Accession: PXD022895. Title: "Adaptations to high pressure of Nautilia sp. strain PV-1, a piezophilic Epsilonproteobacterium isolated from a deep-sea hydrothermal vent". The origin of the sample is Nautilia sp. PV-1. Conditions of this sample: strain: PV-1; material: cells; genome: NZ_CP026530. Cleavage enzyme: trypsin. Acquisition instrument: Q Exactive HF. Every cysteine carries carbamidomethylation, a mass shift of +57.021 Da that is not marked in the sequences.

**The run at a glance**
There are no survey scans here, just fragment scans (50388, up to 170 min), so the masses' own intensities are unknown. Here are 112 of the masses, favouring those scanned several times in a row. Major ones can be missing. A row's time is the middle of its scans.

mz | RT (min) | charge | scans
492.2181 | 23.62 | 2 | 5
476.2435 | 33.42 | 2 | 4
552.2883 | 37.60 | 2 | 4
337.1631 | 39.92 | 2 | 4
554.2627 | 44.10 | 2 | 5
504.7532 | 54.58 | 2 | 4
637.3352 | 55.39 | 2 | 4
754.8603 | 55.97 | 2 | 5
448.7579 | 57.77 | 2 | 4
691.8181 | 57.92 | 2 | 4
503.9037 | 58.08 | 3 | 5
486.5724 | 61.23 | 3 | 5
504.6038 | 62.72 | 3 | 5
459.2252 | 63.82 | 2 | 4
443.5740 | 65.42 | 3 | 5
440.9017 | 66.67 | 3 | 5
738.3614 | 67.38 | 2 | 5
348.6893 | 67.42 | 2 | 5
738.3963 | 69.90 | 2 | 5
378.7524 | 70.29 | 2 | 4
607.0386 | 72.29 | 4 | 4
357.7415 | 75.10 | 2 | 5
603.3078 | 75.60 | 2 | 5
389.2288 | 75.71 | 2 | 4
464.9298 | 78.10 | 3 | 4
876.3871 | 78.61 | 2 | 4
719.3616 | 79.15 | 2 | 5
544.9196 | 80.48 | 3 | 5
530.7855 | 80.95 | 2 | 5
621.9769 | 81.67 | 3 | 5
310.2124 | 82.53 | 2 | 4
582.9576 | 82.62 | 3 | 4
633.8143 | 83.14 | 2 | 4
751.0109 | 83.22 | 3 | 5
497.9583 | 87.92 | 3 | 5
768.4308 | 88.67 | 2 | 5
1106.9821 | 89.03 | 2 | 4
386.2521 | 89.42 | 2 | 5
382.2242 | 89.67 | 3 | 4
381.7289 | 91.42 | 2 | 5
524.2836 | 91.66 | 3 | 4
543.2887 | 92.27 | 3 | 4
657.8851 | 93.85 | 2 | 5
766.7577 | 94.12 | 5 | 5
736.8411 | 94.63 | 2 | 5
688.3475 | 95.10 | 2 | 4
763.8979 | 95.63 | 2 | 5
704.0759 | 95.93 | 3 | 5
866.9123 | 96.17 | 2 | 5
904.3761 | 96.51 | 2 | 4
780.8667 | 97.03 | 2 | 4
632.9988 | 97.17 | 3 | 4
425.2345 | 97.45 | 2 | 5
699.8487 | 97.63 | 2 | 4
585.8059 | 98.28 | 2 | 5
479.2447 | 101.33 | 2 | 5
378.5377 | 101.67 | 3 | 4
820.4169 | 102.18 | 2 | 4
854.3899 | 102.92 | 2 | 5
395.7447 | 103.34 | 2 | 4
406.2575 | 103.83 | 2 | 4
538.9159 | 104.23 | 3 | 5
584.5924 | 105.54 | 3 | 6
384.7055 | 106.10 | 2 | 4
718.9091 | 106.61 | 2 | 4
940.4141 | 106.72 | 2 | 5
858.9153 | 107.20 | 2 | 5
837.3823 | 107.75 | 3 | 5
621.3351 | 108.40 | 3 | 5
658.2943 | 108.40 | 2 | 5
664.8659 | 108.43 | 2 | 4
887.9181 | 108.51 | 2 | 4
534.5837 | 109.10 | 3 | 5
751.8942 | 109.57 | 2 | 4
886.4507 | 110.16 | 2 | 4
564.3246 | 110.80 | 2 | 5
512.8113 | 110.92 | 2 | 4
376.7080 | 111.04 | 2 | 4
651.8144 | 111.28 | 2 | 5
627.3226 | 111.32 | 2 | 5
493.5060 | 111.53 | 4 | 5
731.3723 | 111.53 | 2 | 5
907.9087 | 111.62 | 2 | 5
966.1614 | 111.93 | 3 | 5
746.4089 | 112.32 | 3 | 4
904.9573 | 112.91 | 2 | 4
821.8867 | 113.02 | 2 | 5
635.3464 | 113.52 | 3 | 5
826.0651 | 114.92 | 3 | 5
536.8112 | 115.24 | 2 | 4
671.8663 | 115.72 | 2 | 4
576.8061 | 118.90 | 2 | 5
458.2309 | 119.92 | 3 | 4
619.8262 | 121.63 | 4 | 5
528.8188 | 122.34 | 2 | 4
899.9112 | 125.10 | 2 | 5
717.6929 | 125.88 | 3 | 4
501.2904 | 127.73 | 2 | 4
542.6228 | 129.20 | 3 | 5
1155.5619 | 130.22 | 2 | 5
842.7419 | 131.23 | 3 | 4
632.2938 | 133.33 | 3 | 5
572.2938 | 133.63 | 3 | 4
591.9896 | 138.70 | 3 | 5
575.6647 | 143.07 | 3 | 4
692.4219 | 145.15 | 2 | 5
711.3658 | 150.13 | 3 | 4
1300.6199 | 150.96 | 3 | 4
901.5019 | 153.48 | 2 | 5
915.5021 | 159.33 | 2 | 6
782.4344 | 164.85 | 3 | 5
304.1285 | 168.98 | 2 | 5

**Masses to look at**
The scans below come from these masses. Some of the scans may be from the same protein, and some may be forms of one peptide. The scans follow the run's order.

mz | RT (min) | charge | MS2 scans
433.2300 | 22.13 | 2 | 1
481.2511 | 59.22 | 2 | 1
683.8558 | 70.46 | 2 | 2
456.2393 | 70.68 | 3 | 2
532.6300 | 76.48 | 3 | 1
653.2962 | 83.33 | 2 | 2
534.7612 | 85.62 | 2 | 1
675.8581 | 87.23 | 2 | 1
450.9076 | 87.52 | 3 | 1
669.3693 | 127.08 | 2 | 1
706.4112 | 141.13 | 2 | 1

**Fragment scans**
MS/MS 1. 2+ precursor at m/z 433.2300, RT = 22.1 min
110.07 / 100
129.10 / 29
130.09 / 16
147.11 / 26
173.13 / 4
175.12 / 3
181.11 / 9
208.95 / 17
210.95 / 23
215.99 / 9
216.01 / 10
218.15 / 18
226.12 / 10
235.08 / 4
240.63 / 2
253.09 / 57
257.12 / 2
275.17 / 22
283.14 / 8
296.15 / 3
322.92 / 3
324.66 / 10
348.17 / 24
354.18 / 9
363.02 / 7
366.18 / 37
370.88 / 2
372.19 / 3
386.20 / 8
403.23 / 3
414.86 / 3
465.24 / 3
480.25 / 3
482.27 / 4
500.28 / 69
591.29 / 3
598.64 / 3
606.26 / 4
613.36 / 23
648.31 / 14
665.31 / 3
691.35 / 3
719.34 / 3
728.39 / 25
Best match: HDIPQGAK (confidence 99%)
Interpreted peaks:
110.07 / 100 immonium H
129.10 / 29 y1-H2O
130.09 / 16 y1-NH3
147.11 / 26 y1
173.13 / 4 none
175.12 / 3 none
181.11 / 9 none
208.95 / 17 none
210.95 / 23 none
215.99 / 9 none
216.01 / 10 none
218.15 / 18 y2
226.12 / 10 int. PQ
235.08 / 4 b2-H2O
240.63 / 2 none
253.09 / 57 b2
257.12 / 2 int. QGA
275.17 / 22 y3
283.14 / 8 int. PQG
296.15 / 3 b5(2+)
322.92 / 3 none
324.66 / 10 b6(2+)
348.17 / 24 b3-H2O
354.18 / 9 int. PQGA
363.02 / 7 none
366.18 / 37 b3
370.88 / 2 none
372.19 / 3 none
386.20 / 8 y4-NH3
403.23 / 3 y4
414.86 / 3 none
465.24 / 3 none
480.25 / 3 none
482.27 / 4 none
500.28 / 69 y5
591.29 / 3 b5
598.64 / 3 none
606.26 / 4 none
613.36 / 23 y6
648.31 / 14 b6
665.31 / 3 none
691.35 / 3 a7
719.34 / 3 b7
728.39 / 25 y7

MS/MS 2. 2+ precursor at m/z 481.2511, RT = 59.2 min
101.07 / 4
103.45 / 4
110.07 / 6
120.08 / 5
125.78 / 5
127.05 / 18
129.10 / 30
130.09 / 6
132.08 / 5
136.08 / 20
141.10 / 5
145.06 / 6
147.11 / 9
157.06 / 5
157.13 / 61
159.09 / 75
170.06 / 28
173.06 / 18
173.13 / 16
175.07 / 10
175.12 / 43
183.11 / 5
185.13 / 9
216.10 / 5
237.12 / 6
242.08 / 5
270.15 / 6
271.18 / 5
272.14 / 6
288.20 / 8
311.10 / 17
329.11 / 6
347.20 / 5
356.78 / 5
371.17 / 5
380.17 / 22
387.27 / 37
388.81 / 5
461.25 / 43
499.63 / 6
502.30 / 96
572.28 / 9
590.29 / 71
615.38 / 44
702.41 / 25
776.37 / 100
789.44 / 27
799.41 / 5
Best match: GDSSIDVIR (confidence 99%)
Interpreted peaks:
101.07 / 4 none
103.45 / 4 none
110.07 / 6 none
120.08 / 5 none
125.78 / 5 none
127.05 / 18 none
129.10 / 30 none
130.09 / 6 none
132.08 / 5 none
136.08 / 20 none
141.10 / 5 none
145.06 / 6 a2
147.11 / 9 none
157.06 / 5 none
157.13 / 61 none
159.09 / 75 none
170.06 / 28 none
173.06 / 18 b2
173.13 / 16 none
175.07 / 10 none
175.12 / 43 y1
183.11 / 5 none
185.13 / 9 none
216.10 / 5 none
237.12 / 6 none
242.08 / 5 b3-H2O
270.15 / 6 none
271.18 / 5 y2-NH3
272.14 / 6 none
288.20 / 8 y2
311.10 / 17 none
329.11 / 6 b4-H2O
347.20 / 5 none
356.78 / 5 none
371.17 / 5 none
380.17 / 22 none
387.27 / 37 y3
388.81 / 5 none
461.25 / 43 none
499.63 / 6 none
502.30 / 96 y4
572.28 / 9 none
590.29 / 71 none
615.38 / 44 y5
702.41 / 25 y6
776.37 / 100 none
789.44 / 27 y7
799.41 / 5 none
Likely co-fragmented peptide: ALWENTAR (2+, m/z 480.75): b2 185.13; y3 347.20; y4 461.25; y5 590.29; y6 776.37

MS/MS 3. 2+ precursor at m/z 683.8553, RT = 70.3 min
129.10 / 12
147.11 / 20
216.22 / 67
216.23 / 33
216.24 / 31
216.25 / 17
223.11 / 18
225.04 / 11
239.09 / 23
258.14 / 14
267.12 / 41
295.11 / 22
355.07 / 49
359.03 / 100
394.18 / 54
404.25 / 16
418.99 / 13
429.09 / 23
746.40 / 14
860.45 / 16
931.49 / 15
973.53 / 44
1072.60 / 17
Best match: M[+15.9949]FVLNNIDKEK (confidence 99%)
Interpreted peaks:
129.10 / 12 y1-H2O
147.11 / 20 y1
216.22 / 67 none
216.23 / 33 none
216.24 / 31 none
216.25 / 17 none
223.11 / 18 none
225.04 / 11 none
239.09 / 23 none
258.14 / 14 y2-H2O
267.12 / 41 a2
295.11 / 22 b2
355.07 / 49 none
359.03 / 100 none
394.18 / 54 b3
404.25 / 16 y3
418.99 / 13 none
429.09 / 23 none
746.40 / 14 y6
860.45 / 16 y7
931.49 / 15 none
973.53 / 44 y8
1072.60 / 17 y9

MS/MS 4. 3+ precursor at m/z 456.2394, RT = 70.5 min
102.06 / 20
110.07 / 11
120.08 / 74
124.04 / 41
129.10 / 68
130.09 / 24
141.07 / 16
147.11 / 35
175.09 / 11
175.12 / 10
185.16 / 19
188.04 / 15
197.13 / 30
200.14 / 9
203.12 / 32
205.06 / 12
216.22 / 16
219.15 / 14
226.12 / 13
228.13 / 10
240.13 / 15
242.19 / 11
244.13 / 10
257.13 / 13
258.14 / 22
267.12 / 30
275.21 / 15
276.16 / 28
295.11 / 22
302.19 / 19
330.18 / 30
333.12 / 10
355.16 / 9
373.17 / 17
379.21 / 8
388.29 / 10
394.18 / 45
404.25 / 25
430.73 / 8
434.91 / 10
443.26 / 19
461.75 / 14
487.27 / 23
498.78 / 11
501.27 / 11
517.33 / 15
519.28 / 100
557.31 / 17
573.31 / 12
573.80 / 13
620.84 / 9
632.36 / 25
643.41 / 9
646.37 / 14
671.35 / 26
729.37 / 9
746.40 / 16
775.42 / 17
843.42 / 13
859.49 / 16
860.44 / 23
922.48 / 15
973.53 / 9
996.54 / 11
The same neutral mass as scan 3, in a different charge state and at about the same time. Recurring here: scan 3's b2, b3, y1, y3, y6, y7 and y8.
Best match: M[+15.9949]FVLNNIDKEK (confidence 99%)
Interpreted peaks:
102.06 / 20 immonium E
110.07 / 11 none
120.08 / 74 immonium F
124.04 / 41 none
129.10 / 68 y1-H2O
130.09 / 24 y1-NH3
141.07 / 16 none
147.11 / 35 y1
175.09 / 11 none
175.12 / 10 none
185.16 / 19 none
188.04 / 15 none
197.13 / 30 none
200.14 / 9 int. LN-CO
203.12 / 32 none
205.06 / 12 none
216.22 / 16 none
219.15 / 14 none
226.12 / 13 none
228.13 / 10 int. LN
240.13 / 15 none
242.19 / 11 none
244.13 / 10 int. DK
257.13 / 13 none
258.14 / 22 y2-H2O
267.12 / 30 a2
275.21 / 15 none
276.16 / 28 y2
295.11 / 22 b2
302.19 / 19 none
330.18 / 30 b3-CH4SO
333.12 / 10 none
355.16 / 9 int. DKE-H2O
373.17 / 17 int. DKE
379.21 / 8 none
388.29 / 10 none
394.18 / 45 b3
404.25 / 25 y3
430.73 / 8 y7(2+)
434.91 / 10 precursor-CH4SO(3+)
443.26 / 19 b4-CH4SO
461.75 / 14 none
487.27 / 23 y8(2+)
498.78 / 11 none
501.27 / 11 y4-H2O
517.33 / 15 none
519.28 / 100 y4
557.31 / 17 b5-CH4SO
573.31 / 12 none
573.80 / 13 none
620.84 / 9 none
632.36 / 25 y5
643.41 / 9 none
646.37 / 14 none
671.35 / 26 b6-CH4SO
729.37 / 9 y6-NH3
746.40 / 16 y6
775.42 / 17 none
843.42 / 13 y7-NH3
859.49 / 16 none
860.44 / 23 y7
922.48 / 15 none
973.53 / 9 y8
996.54 / 11 none

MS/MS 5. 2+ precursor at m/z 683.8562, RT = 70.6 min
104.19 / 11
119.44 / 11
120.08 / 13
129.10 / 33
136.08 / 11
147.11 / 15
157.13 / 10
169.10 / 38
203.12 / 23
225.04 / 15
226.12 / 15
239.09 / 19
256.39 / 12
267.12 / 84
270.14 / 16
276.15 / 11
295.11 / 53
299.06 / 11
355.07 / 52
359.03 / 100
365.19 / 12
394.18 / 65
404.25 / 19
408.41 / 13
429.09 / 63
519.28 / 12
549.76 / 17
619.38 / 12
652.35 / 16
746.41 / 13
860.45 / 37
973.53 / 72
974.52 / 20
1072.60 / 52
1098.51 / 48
Same neutral mass as scan 4, at another charge and at about the same time. Shared peaks include that scan's b3, y1, y2, y3, y4, y6, y7 and y8.
Best match: M[+15.9949]FVLNNIDKEK (confidence 99%)
Interpreted peaks:
104.19 / 11 none
119.44 / 11 none
120.08 / 13 immonium F
129.10 / 33 y1-H2O
136.08 / 11 none
147.11 / 15 y1
157.13 / 10 none
169.10 / 38 none
203.12 / 23 none
225.04 / 15 none
226.12 / 15 none
239.09 / 19 none
256.39 / 12 none
267.12 / 84 a2
270.14 / 16 none
276.15 / 11 y2
295.11 / 53 b2
299.06 / 11 none
355.07 / 52 none
359.03 / 100 none
365.19 / 12 y6-NH3(2+)
394.18 / 65 b3
404.25 / 19 y3
408.41 / 13 none
429.09 / 63 none
519.28 / 12 y4
549.76 / 17 none
619.38 / 12 none
652.35 / 16 none
746.41 / 13 y6
860.45 / 37 y7
973.53 / 72 y8
974.52 / 20 none
1072.60 / 52 y9
1098.51 / 48 none

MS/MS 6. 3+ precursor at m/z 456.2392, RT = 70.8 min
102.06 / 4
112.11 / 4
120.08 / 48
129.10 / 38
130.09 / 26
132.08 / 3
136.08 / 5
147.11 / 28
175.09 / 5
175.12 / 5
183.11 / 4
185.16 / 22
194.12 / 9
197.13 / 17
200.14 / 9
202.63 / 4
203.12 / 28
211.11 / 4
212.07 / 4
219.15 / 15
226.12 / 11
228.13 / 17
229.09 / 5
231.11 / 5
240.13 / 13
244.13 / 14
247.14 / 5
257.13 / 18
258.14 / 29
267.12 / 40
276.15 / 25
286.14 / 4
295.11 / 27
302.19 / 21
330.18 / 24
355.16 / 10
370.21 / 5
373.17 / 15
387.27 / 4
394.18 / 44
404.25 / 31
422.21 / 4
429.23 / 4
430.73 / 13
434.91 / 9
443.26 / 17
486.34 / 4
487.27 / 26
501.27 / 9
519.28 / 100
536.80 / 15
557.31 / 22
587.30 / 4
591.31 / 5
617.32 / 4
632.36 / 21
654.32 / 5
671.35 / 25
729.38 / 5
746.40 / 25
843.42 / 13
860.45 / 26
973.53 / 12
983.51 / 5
Same neutral mass as scan 3, in a different charge state. Recurring here: scan 3's b2, b3, y1, y3, y6, y7 and y8.
Best match: M[+15.9949]FVLNNIDKEK (confidence 99%)
Interpreted peaks:
102.06 / 4 immonium E
112.11 / 4 none
120.08 / 48 immonium F
129.10 / 38 y1-H2O
130.09 / 26 y1-NH3
132.08 / 3 none
136.08 / 5 none
147.11 / 28 y1
175.09 / 5 none
175.12 / 5 none
183.11 / 4 none
185.16 / 22 none
194.12 / 9 y3-NH3(2+)
197.13 / 17 none
200.14 / 9 int. LN-CO
202.63 / 4 y3(2+)
203.12 / 28 none
211.11 / 4 none
212.07 / 4 none
219.15 / 15 int. FV-CO
226.12 / 11 none
228.13 / 17 int. LN
229.09 / 5 int. NN
231.11 / 5 b2-CH4SO
240.13 / 13 none
244.13 / 14 int. DK
247.14 / 5 int. FV
257.13 / 18 none
258.14 / 29 y2-H2O
267.12 / 40 a2
276.15 / 25 y2
286.14 / 4 none
295.11 / 27 b2
302.19 / 21 none
330.18 / 24 b3-CH4SO
355.16 / 10 int. DKE-H2O
370.21 / 5 none
373.17 / 15 int. DKE
387.27 / 4 none
394.18 / 44 b3
404.25 / 31 y3
422.21 / 4 y7-NH3(2+)
429.23 / 4 none
430.73 / 13 y7(2+)
434.91 / 9 precursor-CH4SO(3+)
443.26 / 17 b4-CH4SO
486.34 / 4 none
487.27 / 26 y8(2+)
501.27 / 9 y4-H2O
519.28 / 100 y4
536.80 / 15 y9(2+)
557.31 / 22 b5-CH4SO
587.30 / 4 none
591.31 / 5 none
617.32 / 4 none
632.36 / 21 y5
654.32 / 5 none
671.35 / 25 b6-CH4SO
729.38 / 5 y6-NH3
746.40 / 25 y6
843.42 / 13 y7-NH3
860.45 / 26 y7
973.53 / 12 y8
983.51 / 5 none

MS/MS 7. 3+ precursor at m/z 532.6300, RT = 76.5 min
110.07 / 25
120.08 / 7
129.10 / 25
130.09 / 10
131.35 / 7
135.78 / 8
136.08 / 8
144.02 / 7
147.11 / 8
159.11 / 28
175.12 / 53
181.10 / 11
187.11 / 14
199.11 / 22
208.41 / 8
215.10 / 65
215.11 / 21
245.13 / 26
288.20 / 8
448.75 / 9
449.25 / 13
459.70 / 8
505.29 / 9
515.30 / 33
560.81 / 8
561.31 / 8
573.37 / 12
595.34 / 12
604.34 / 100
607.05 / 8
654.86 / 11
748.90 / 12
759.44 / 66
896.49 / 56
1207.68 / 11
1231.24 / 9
Best match: VSTTPTLHGESVVLR (confidence 99%)
Interpreted peaks:
110.07 / 25 immonium H
120.08 / 7 none
129.10 / 25 none
130.09 / 10 none
131.35 / 7 none
135.78 / 8 none
136.08 / 8 none
144.02 / 7 none
147.11 / 8 none
159.11 / 28 a2
175.12 / 53 y1
181.10 / 11 int. TP-H2O
187.11 / 14 b2
199.11 / 22 int. TP
208.41 / 8 none
215.10 / 65 none
215.11 / 21 none
245.13 / 26 none
288.20 / 8 y2
448.75 / 9 y8(2+)
449.25 / 13 int. PTLH
459.70 / 8 none
505.29 / 9 y9(2+)
515.30 / 33 none
560.81 / 8 none
561.31 / 8 none
573.37 / 12 y5
595.34 / 12 y11-H2O(2+)
604.34 / 100 y11(2+)
607.05 / 8 none
654.86 / 11 y12(2+)
748.90 / 12 y14(2+)
759.44 / 66 y7
896.49 / 56 y8
1207.68 / 11 y11
1231.24 / 9 none

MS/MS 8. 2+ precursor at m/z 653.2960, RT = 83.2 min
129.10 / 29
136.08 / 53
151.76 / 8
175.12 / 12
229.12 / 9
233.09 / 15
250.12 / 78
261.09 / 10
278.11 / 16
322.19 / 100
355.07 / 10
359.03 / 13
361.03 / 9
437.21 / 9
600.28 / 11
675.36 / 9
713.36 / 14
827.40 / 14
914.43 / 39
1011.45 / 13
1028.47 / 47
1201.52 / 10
Best match: NYNSNIYDFR (confidence 99%)
Interpreted peaks:
129.10 / 29 none
136.08 / 53 immonium Y
151.76 / 8 none
175.12 / 12 y1
229.12 / 9 none
233.09 / 15 none
250.12 / 78 a2
261.09 / 10 b2-NH3
278.11 / 16 b2
322.19 / 100 y2
355.07 / 10 none
359.03 / 13 none
361.03 / 9 none
437.21 / 9 y3
600.28 / 11 y4
675.36 / 9 none
713.36 / 14 y5
827.40 / 14 y6
914.43 / 39 y7
1011.45 / 13 y8-NH3
1028.47 / 47 y8
1201.52 / 10 none

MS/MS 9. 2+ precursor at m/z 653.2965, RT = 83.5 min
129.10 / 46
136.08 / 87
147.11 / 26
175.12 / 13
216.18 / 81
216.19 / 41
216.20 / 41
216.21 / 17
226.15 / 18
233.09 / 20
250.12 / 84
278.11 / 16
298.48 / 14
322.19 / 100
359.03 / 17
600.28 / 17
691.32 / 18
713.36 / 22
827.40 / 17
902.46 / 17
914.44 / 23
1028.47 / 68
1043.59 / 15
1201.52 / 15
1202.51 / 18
Same precursor as scan 8 and at about the same time. Shared peaks include scan 8's b2, y1, y2, y4, y5, y6, y7 and y8.
Best match: NYNSNIYDFR (confidence 99%)
Interpreted peaks:
129.10 / 46 none
136.08 / 87 immonium Y
147.11 / 26 none
175.12 / 13 y1
216.18 / 81 none
216.19 / 41 none
216.20 / 41 none
216.21 / 17 none
226.15 / 18 none
233.09 / 20 none
250.12 / 84 a2
278.11 / 16 b2
298.48 / 14 none
322.19 / 100 y2
359.03 / 17 none
600.28 / 17 y4
691.32 / 18 none
713.36 / 22 y5
827.40 / 17 y6
902.46 / 17 none
914.44 / 23 y7
1028.47 / 68 y8
1043.59 / 15 none
1201.52 / 15 none
1202.51 / 18 none

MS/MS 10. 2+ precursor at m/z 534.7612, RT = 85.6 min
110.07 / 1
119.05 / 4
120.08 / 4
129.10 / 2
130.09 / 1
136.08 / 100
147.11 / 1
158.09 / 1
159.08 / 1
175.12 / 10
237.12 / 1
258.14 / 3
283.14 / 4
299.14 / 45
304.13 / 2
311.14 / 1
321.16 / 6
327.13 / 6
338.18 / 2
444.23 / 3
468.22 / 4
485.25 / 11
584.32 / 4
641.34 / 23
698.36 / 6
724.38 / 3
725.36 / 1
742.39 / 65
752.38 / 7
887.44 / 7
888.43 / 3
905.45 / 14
Best match: YYTGVFYR (confidence 99%)
Interpreted peaks:
110.07 / 1 none
119.05 / 4 none
120.08 / 4 immonium F
129.10 / 2 none
130.09 / 1 none
136.08 / 100 immonium Y
147.11 / 1 none
158.09 / 1 y1-NH3
159.08 / 1 int. TG
175.12 / 10 y1
237.12 / 1 none
258.14 / 3 int. TGV
283.14 / 4 int. FY-CO
299.14 / 45 a2
304.13 / 2 none
311.14 / 1 int. FY
321.16 / 6 y2-NH3
327.13 / 6 b2
338.18 / 2 y2
444.23 / 3 y7-H2O(2+)
468.22 / 4 y3-NH3
485.25 / 11 y3
584.32 / 4 y4
641.34 / 23 y5
698.36 / 6 none
724.38 / 3 y6-H2O
725.36 / 1 y6-NH3
742.39 / 65 y6
752.38 / 7 none
887.44 / 7 y7-H2O
888.43 / 3 none
905.45 / 14 y7

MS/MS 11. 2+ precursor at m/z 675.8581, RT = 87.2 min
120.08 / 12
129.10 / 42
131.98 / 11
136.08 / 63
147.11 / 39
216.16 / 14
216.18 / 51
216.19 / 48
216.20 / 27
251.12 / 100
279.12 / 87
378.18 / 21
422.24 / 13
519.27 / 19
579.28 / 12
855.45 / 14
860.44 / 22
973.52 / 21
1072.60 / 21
Compared with scan 6, the neutral mass is about 15.99 Da lighter. The peaks in common include scan 6's y1, y4, y7 and y8. Shifted by that mass: scan 6's b2 to 279.12, b3 to 378.18.
Best match: MFVLNNIDKEK (confidence 99%)
Interpreted peaks:
120.08 / 12 immonium F
129.10 / 42 y1-H2O
131.98 / 11 none
136.08 / 63 none
147.11 / 39 y1
216.16 / 14 none
216.18 / 51 none
216.19 / 48 none
216.20 / 27 none
251.12 / 100 a2
279.12 / 87 b2
378.18 / 21 b3
422.24 / 13 none
519.27 / 19 y4
579.28 / 12 none
855.45 / 14 none
860.44 / 22 y7
973.52 / 21 y8
1072.60 / 21 y9

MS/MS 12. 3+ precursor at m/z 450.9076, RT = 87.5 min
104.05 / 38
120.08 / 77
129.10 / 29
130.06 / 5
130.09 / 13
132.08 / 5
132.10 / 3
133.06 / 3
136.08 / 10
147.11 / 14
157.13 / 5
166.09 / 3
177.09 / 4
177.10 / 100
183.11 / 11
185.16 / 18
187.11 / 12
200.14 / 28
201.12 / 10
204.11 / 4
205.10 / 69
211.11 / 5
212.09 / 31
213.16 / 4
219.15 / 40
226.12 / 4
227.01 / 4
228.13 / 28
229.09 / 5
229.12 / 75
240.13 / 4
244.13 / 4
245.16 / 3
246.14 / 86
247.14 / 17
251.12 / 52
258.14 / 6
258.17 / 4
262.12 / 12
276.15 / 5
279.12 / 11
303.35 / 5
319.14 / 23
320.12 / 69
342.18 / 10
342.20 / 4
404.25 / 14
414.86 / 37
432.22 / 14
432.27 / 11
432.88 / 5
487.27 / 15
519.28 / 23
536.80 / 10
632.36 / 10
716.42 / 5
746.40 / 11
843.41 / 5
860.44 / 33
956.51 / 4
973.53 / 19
The same neutral mass as scan 11, in a different charge state and at about the same time. Recurring here: that scan's b2, y1, y4, y7 and y8.
Best match: MFVLNNIDKEK (confidence 99%)
Interpreted peaks:
104.05 / 38 immonium M
120.08 / 77 immonium F
129.10 / 29 y1-H2O
130.06 / 5 none
130.09 / 13 y1-NH3
132.08 / 5 none
132.10 / 3 none
133.06 / 3 none
136.08 / 10 none
147.11 / 14 y1
157.13 / 5 none
166.09 / 3 none
177.09 / 4 none
177.10 / 100 none
183.11 / 11 none
185.16 / 18 none
187.11 / 12 none
200.14 / 28 none
201.12 / 10 none
204.11 / 4 none
205.10 / 69 none
211.11 / 5 none
212.09 / 31 none
213.16 / 4 none
219.15 / 40 none
226.12 / 4 none
227.01 / 4 none
228.13 / 28 none
229.09 / 5 none
229.12 / 75 none
240.13 / 4 none
244.13 / 4 none
245.16 / 3 none
246.14 / 86 none
247.14 / 17 none
251.12 / 52 a2
258.14 / 6 y2-H2O
258.17 / 4 none
262.12 / 12 none
276.15 / 5 y2
279.12 / 11 b2
303.35 / 5 none
319.14 / 23 none
320.12 / 69 none
342.18 / 10 int. LNN
342.20 / 4 none
404.25 / 14 y3
414.86 / 37 none
432.22 / 14 none
432.27 / 11 none
432.88 / 5 none
487.27 / 15 y8(2+)
519.28 / 23 y4
536.80 / 10 y9(2+)
632.36 / 10 y5
716.42 / 5 none
746.40 / 11 y6
843.41 / 5 y7-NH3
860.44 / 33 y7
956.51 / 4 y8-NH3
973.53 / 19 y8

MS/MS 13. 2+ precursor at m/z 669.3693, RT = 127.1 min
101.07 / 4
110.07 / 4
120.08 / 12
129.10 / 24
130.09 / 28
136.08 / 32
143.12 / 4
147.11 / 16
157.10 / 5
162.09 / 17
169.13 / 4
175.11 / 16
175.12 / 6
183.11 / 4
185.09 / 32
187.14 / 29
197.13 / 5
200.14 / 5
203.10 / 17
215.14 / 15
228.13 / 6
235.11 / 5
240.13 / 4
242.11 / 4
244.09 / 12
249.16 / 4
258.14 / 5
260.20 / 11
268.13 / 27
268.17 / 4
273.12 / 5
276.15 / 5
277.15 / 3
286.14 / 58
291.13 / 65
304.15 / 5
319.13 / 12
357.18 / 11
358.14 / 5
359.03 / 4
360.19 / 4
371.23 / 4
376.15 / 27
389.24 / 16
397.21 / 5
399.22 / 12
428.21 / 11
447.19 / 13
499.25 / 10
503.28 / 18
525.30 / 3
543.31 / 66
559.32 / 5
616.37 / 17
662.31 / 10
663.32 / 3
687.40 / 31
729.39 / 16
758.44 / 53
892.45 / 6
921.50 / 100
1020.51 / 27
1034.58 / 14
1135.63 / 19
Best match: TTTLYAALNEIK (confidence 99%)
Interpreted peaks:
101.07 / 4 none
110.07 / 4 none
120.08 / 12 none
129.10 / 24 y1-H2O
130.09 / 28 y1-NH3
136.08 / 32 immonium Y
143.12 / 4 none
147.11 / 16 y1
157.10 / 5 none
162.09 / 17 none
169.13 / 4 none
175.11 / 16 a2
175.12 / 6 none
183.11 / 4 none
185.09 / 32 b2-H2O
187.14 / 29 int. TL-CO
197.13 / 5 int. TL-H2O
200.14 / 5 int. LN-CO
203.10 / 17 b2
215.14 / 15 int. TL
228.13 / 6 int. LN
235.11 / 5 int. YA
240.13 / 4 none
242.11 / 4 none
244.09 / 12 int. NE
249.16 / 4 int. LY-CO
258.14 / 5 none
260.20 / 11 y2
268.13 / 27 none
268.17 / 4 none
273.12 / 5 none
276.15 / 5 a3
277.15 / 3 int. LY
286.14 / 58 b3-H2O
291.13 / 65 none
304.15 / 5 b3
319.13 / 12 none
357.18 / 11 int. LNE
358.14 / 5 none
359.03 / 4 none
360.19 / 4 none
371.23 / 4 y3-H2O
376.15 / 27 none
389.24 / 16 y3
397.21 / 5 none
399.22 / 12 b4-H2O
428.21 / 11 int. ALNE
447.19 / 13 none
499.25 / 10 none
503.28 / 18 y4
525.30 / 3 none
543.31 / 66 none
559.32 / 5 y10-H2O(2+)
616.37 / 17 y5
662.31 / 10 none
663.32 / 3 none
687.40 / 31 y6
729.39 / 16 none
758.44 / 53 y7
892.45 / 6 none
921.50 / 100 y8
1020.51 / 27 none
1034.58 / 14 y9
1135.63 / 19 y10

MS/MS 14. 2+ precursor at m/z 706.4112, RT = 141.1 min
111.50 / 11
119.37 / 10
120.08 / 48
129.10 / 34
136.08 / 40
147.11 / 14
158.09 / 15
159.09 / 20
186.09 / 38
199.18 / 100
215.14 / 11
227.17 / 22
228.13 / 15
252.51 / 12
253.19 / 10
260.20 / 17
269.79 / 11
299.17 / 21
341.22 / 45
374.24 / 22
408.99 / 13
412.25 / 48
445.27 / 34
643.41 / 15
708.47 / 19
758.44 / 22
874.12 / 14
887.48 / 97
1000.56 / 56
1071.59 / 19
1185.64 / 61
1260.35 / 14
Best match: LINAIEDVVANIK (confidence 99%)
Interpreted peaks:
111.50 / 11 none
119.37 / 10 none
120.08 / 48 none
129.10 / 34 y1-H2O
136.08 / 40 none
147.11 / 14 y1
158.09 / 15 int. NA-CO
159.09 / 20 none
186.09 / 38 int. NA
199.18 / 100 a2
215.14 / 11 none
227.17 / 22 b2
228.13 / 15 int. IN
252.51 / 12 none
253.19 / 10 none
260.20 / 17 y2
269.79 / 11 none
299.17 / 21 int. INA
341.22 / 45 b3
374.24 / 22 y3
408.99 / 13 none
412.25 / 48 b4
445.27 / 34 y4
643.41 / 15 y6
708.47 / 19 none
758.44 / 22 y7
874.12 / 14 none
887.48 / 97 y8
1000.56 / 56 y9
1071.59 / 19 y10
1185.64 / 61 y11
1260.35 / 14 none

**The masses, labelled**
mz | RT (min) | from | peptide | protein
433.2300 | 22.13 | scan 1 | HDIPQGAK | tRNA synthetase, class II (B9L6S5)
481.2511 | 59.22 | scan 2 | GDSSIDVIR | tRNA synthetase, class II (B9L6S5)
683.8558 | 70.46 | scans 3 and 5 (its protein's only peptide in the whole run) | M[+15.9949]FVLNNIDKEK | Acid-resistance membrane protein (B9L7N9) (rests on one peptide)
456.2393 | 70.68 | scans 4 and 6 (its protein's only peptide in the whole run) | M[+15.9949]FVLNNIDKEK | Acid-resistance membrane protein (B9L7N9) (rests on one peptide)
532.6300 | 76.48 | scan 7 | VSTTPTLHGESVVLR | Type II secretion system protein E (B9L5X5)
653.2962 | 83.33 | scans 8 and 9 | NYNSNIYDFR | Type II secretion system protein E (B9L5X5)
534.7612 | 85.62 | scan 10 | YYTGVFYR | tRNA synthetase, class II (B9L6S5)
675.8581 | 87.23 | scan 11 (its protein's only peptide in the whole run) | MFVLNNIDKEK | Acid-resistance membrane protein (B9L7N9) (rests on one peptide)
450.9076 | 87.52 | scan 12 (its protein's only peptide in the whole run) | MFVLNNIDKEK | Acid-resistance membrane protein (B9L7N9) (rests on one peptide)
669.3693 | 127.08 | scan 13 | TTTLYAALNEIK | Type II secretion system protein E (B9L5X5)
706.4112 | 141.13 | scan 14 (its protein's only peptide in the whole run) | LINAIEDVVANIK | recR (rests on one peptide)

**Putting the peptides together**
- Scans 1, 2 and 10: 3 peptides of tRNA synthetase, class II (NAMH_1683, B9L6S5, Nautilia profundicola). These scans cover residues 5-12, 74-82 and 227-234 of its 271 residues.
- Scans 7, 8, 9 and 13: 3 peptides of Type II secretion system protein E (NAMH_1370, B9L5X5, Nautilia profundicola). These scans cover residues 252-276 and 322-333 of its 557 residues.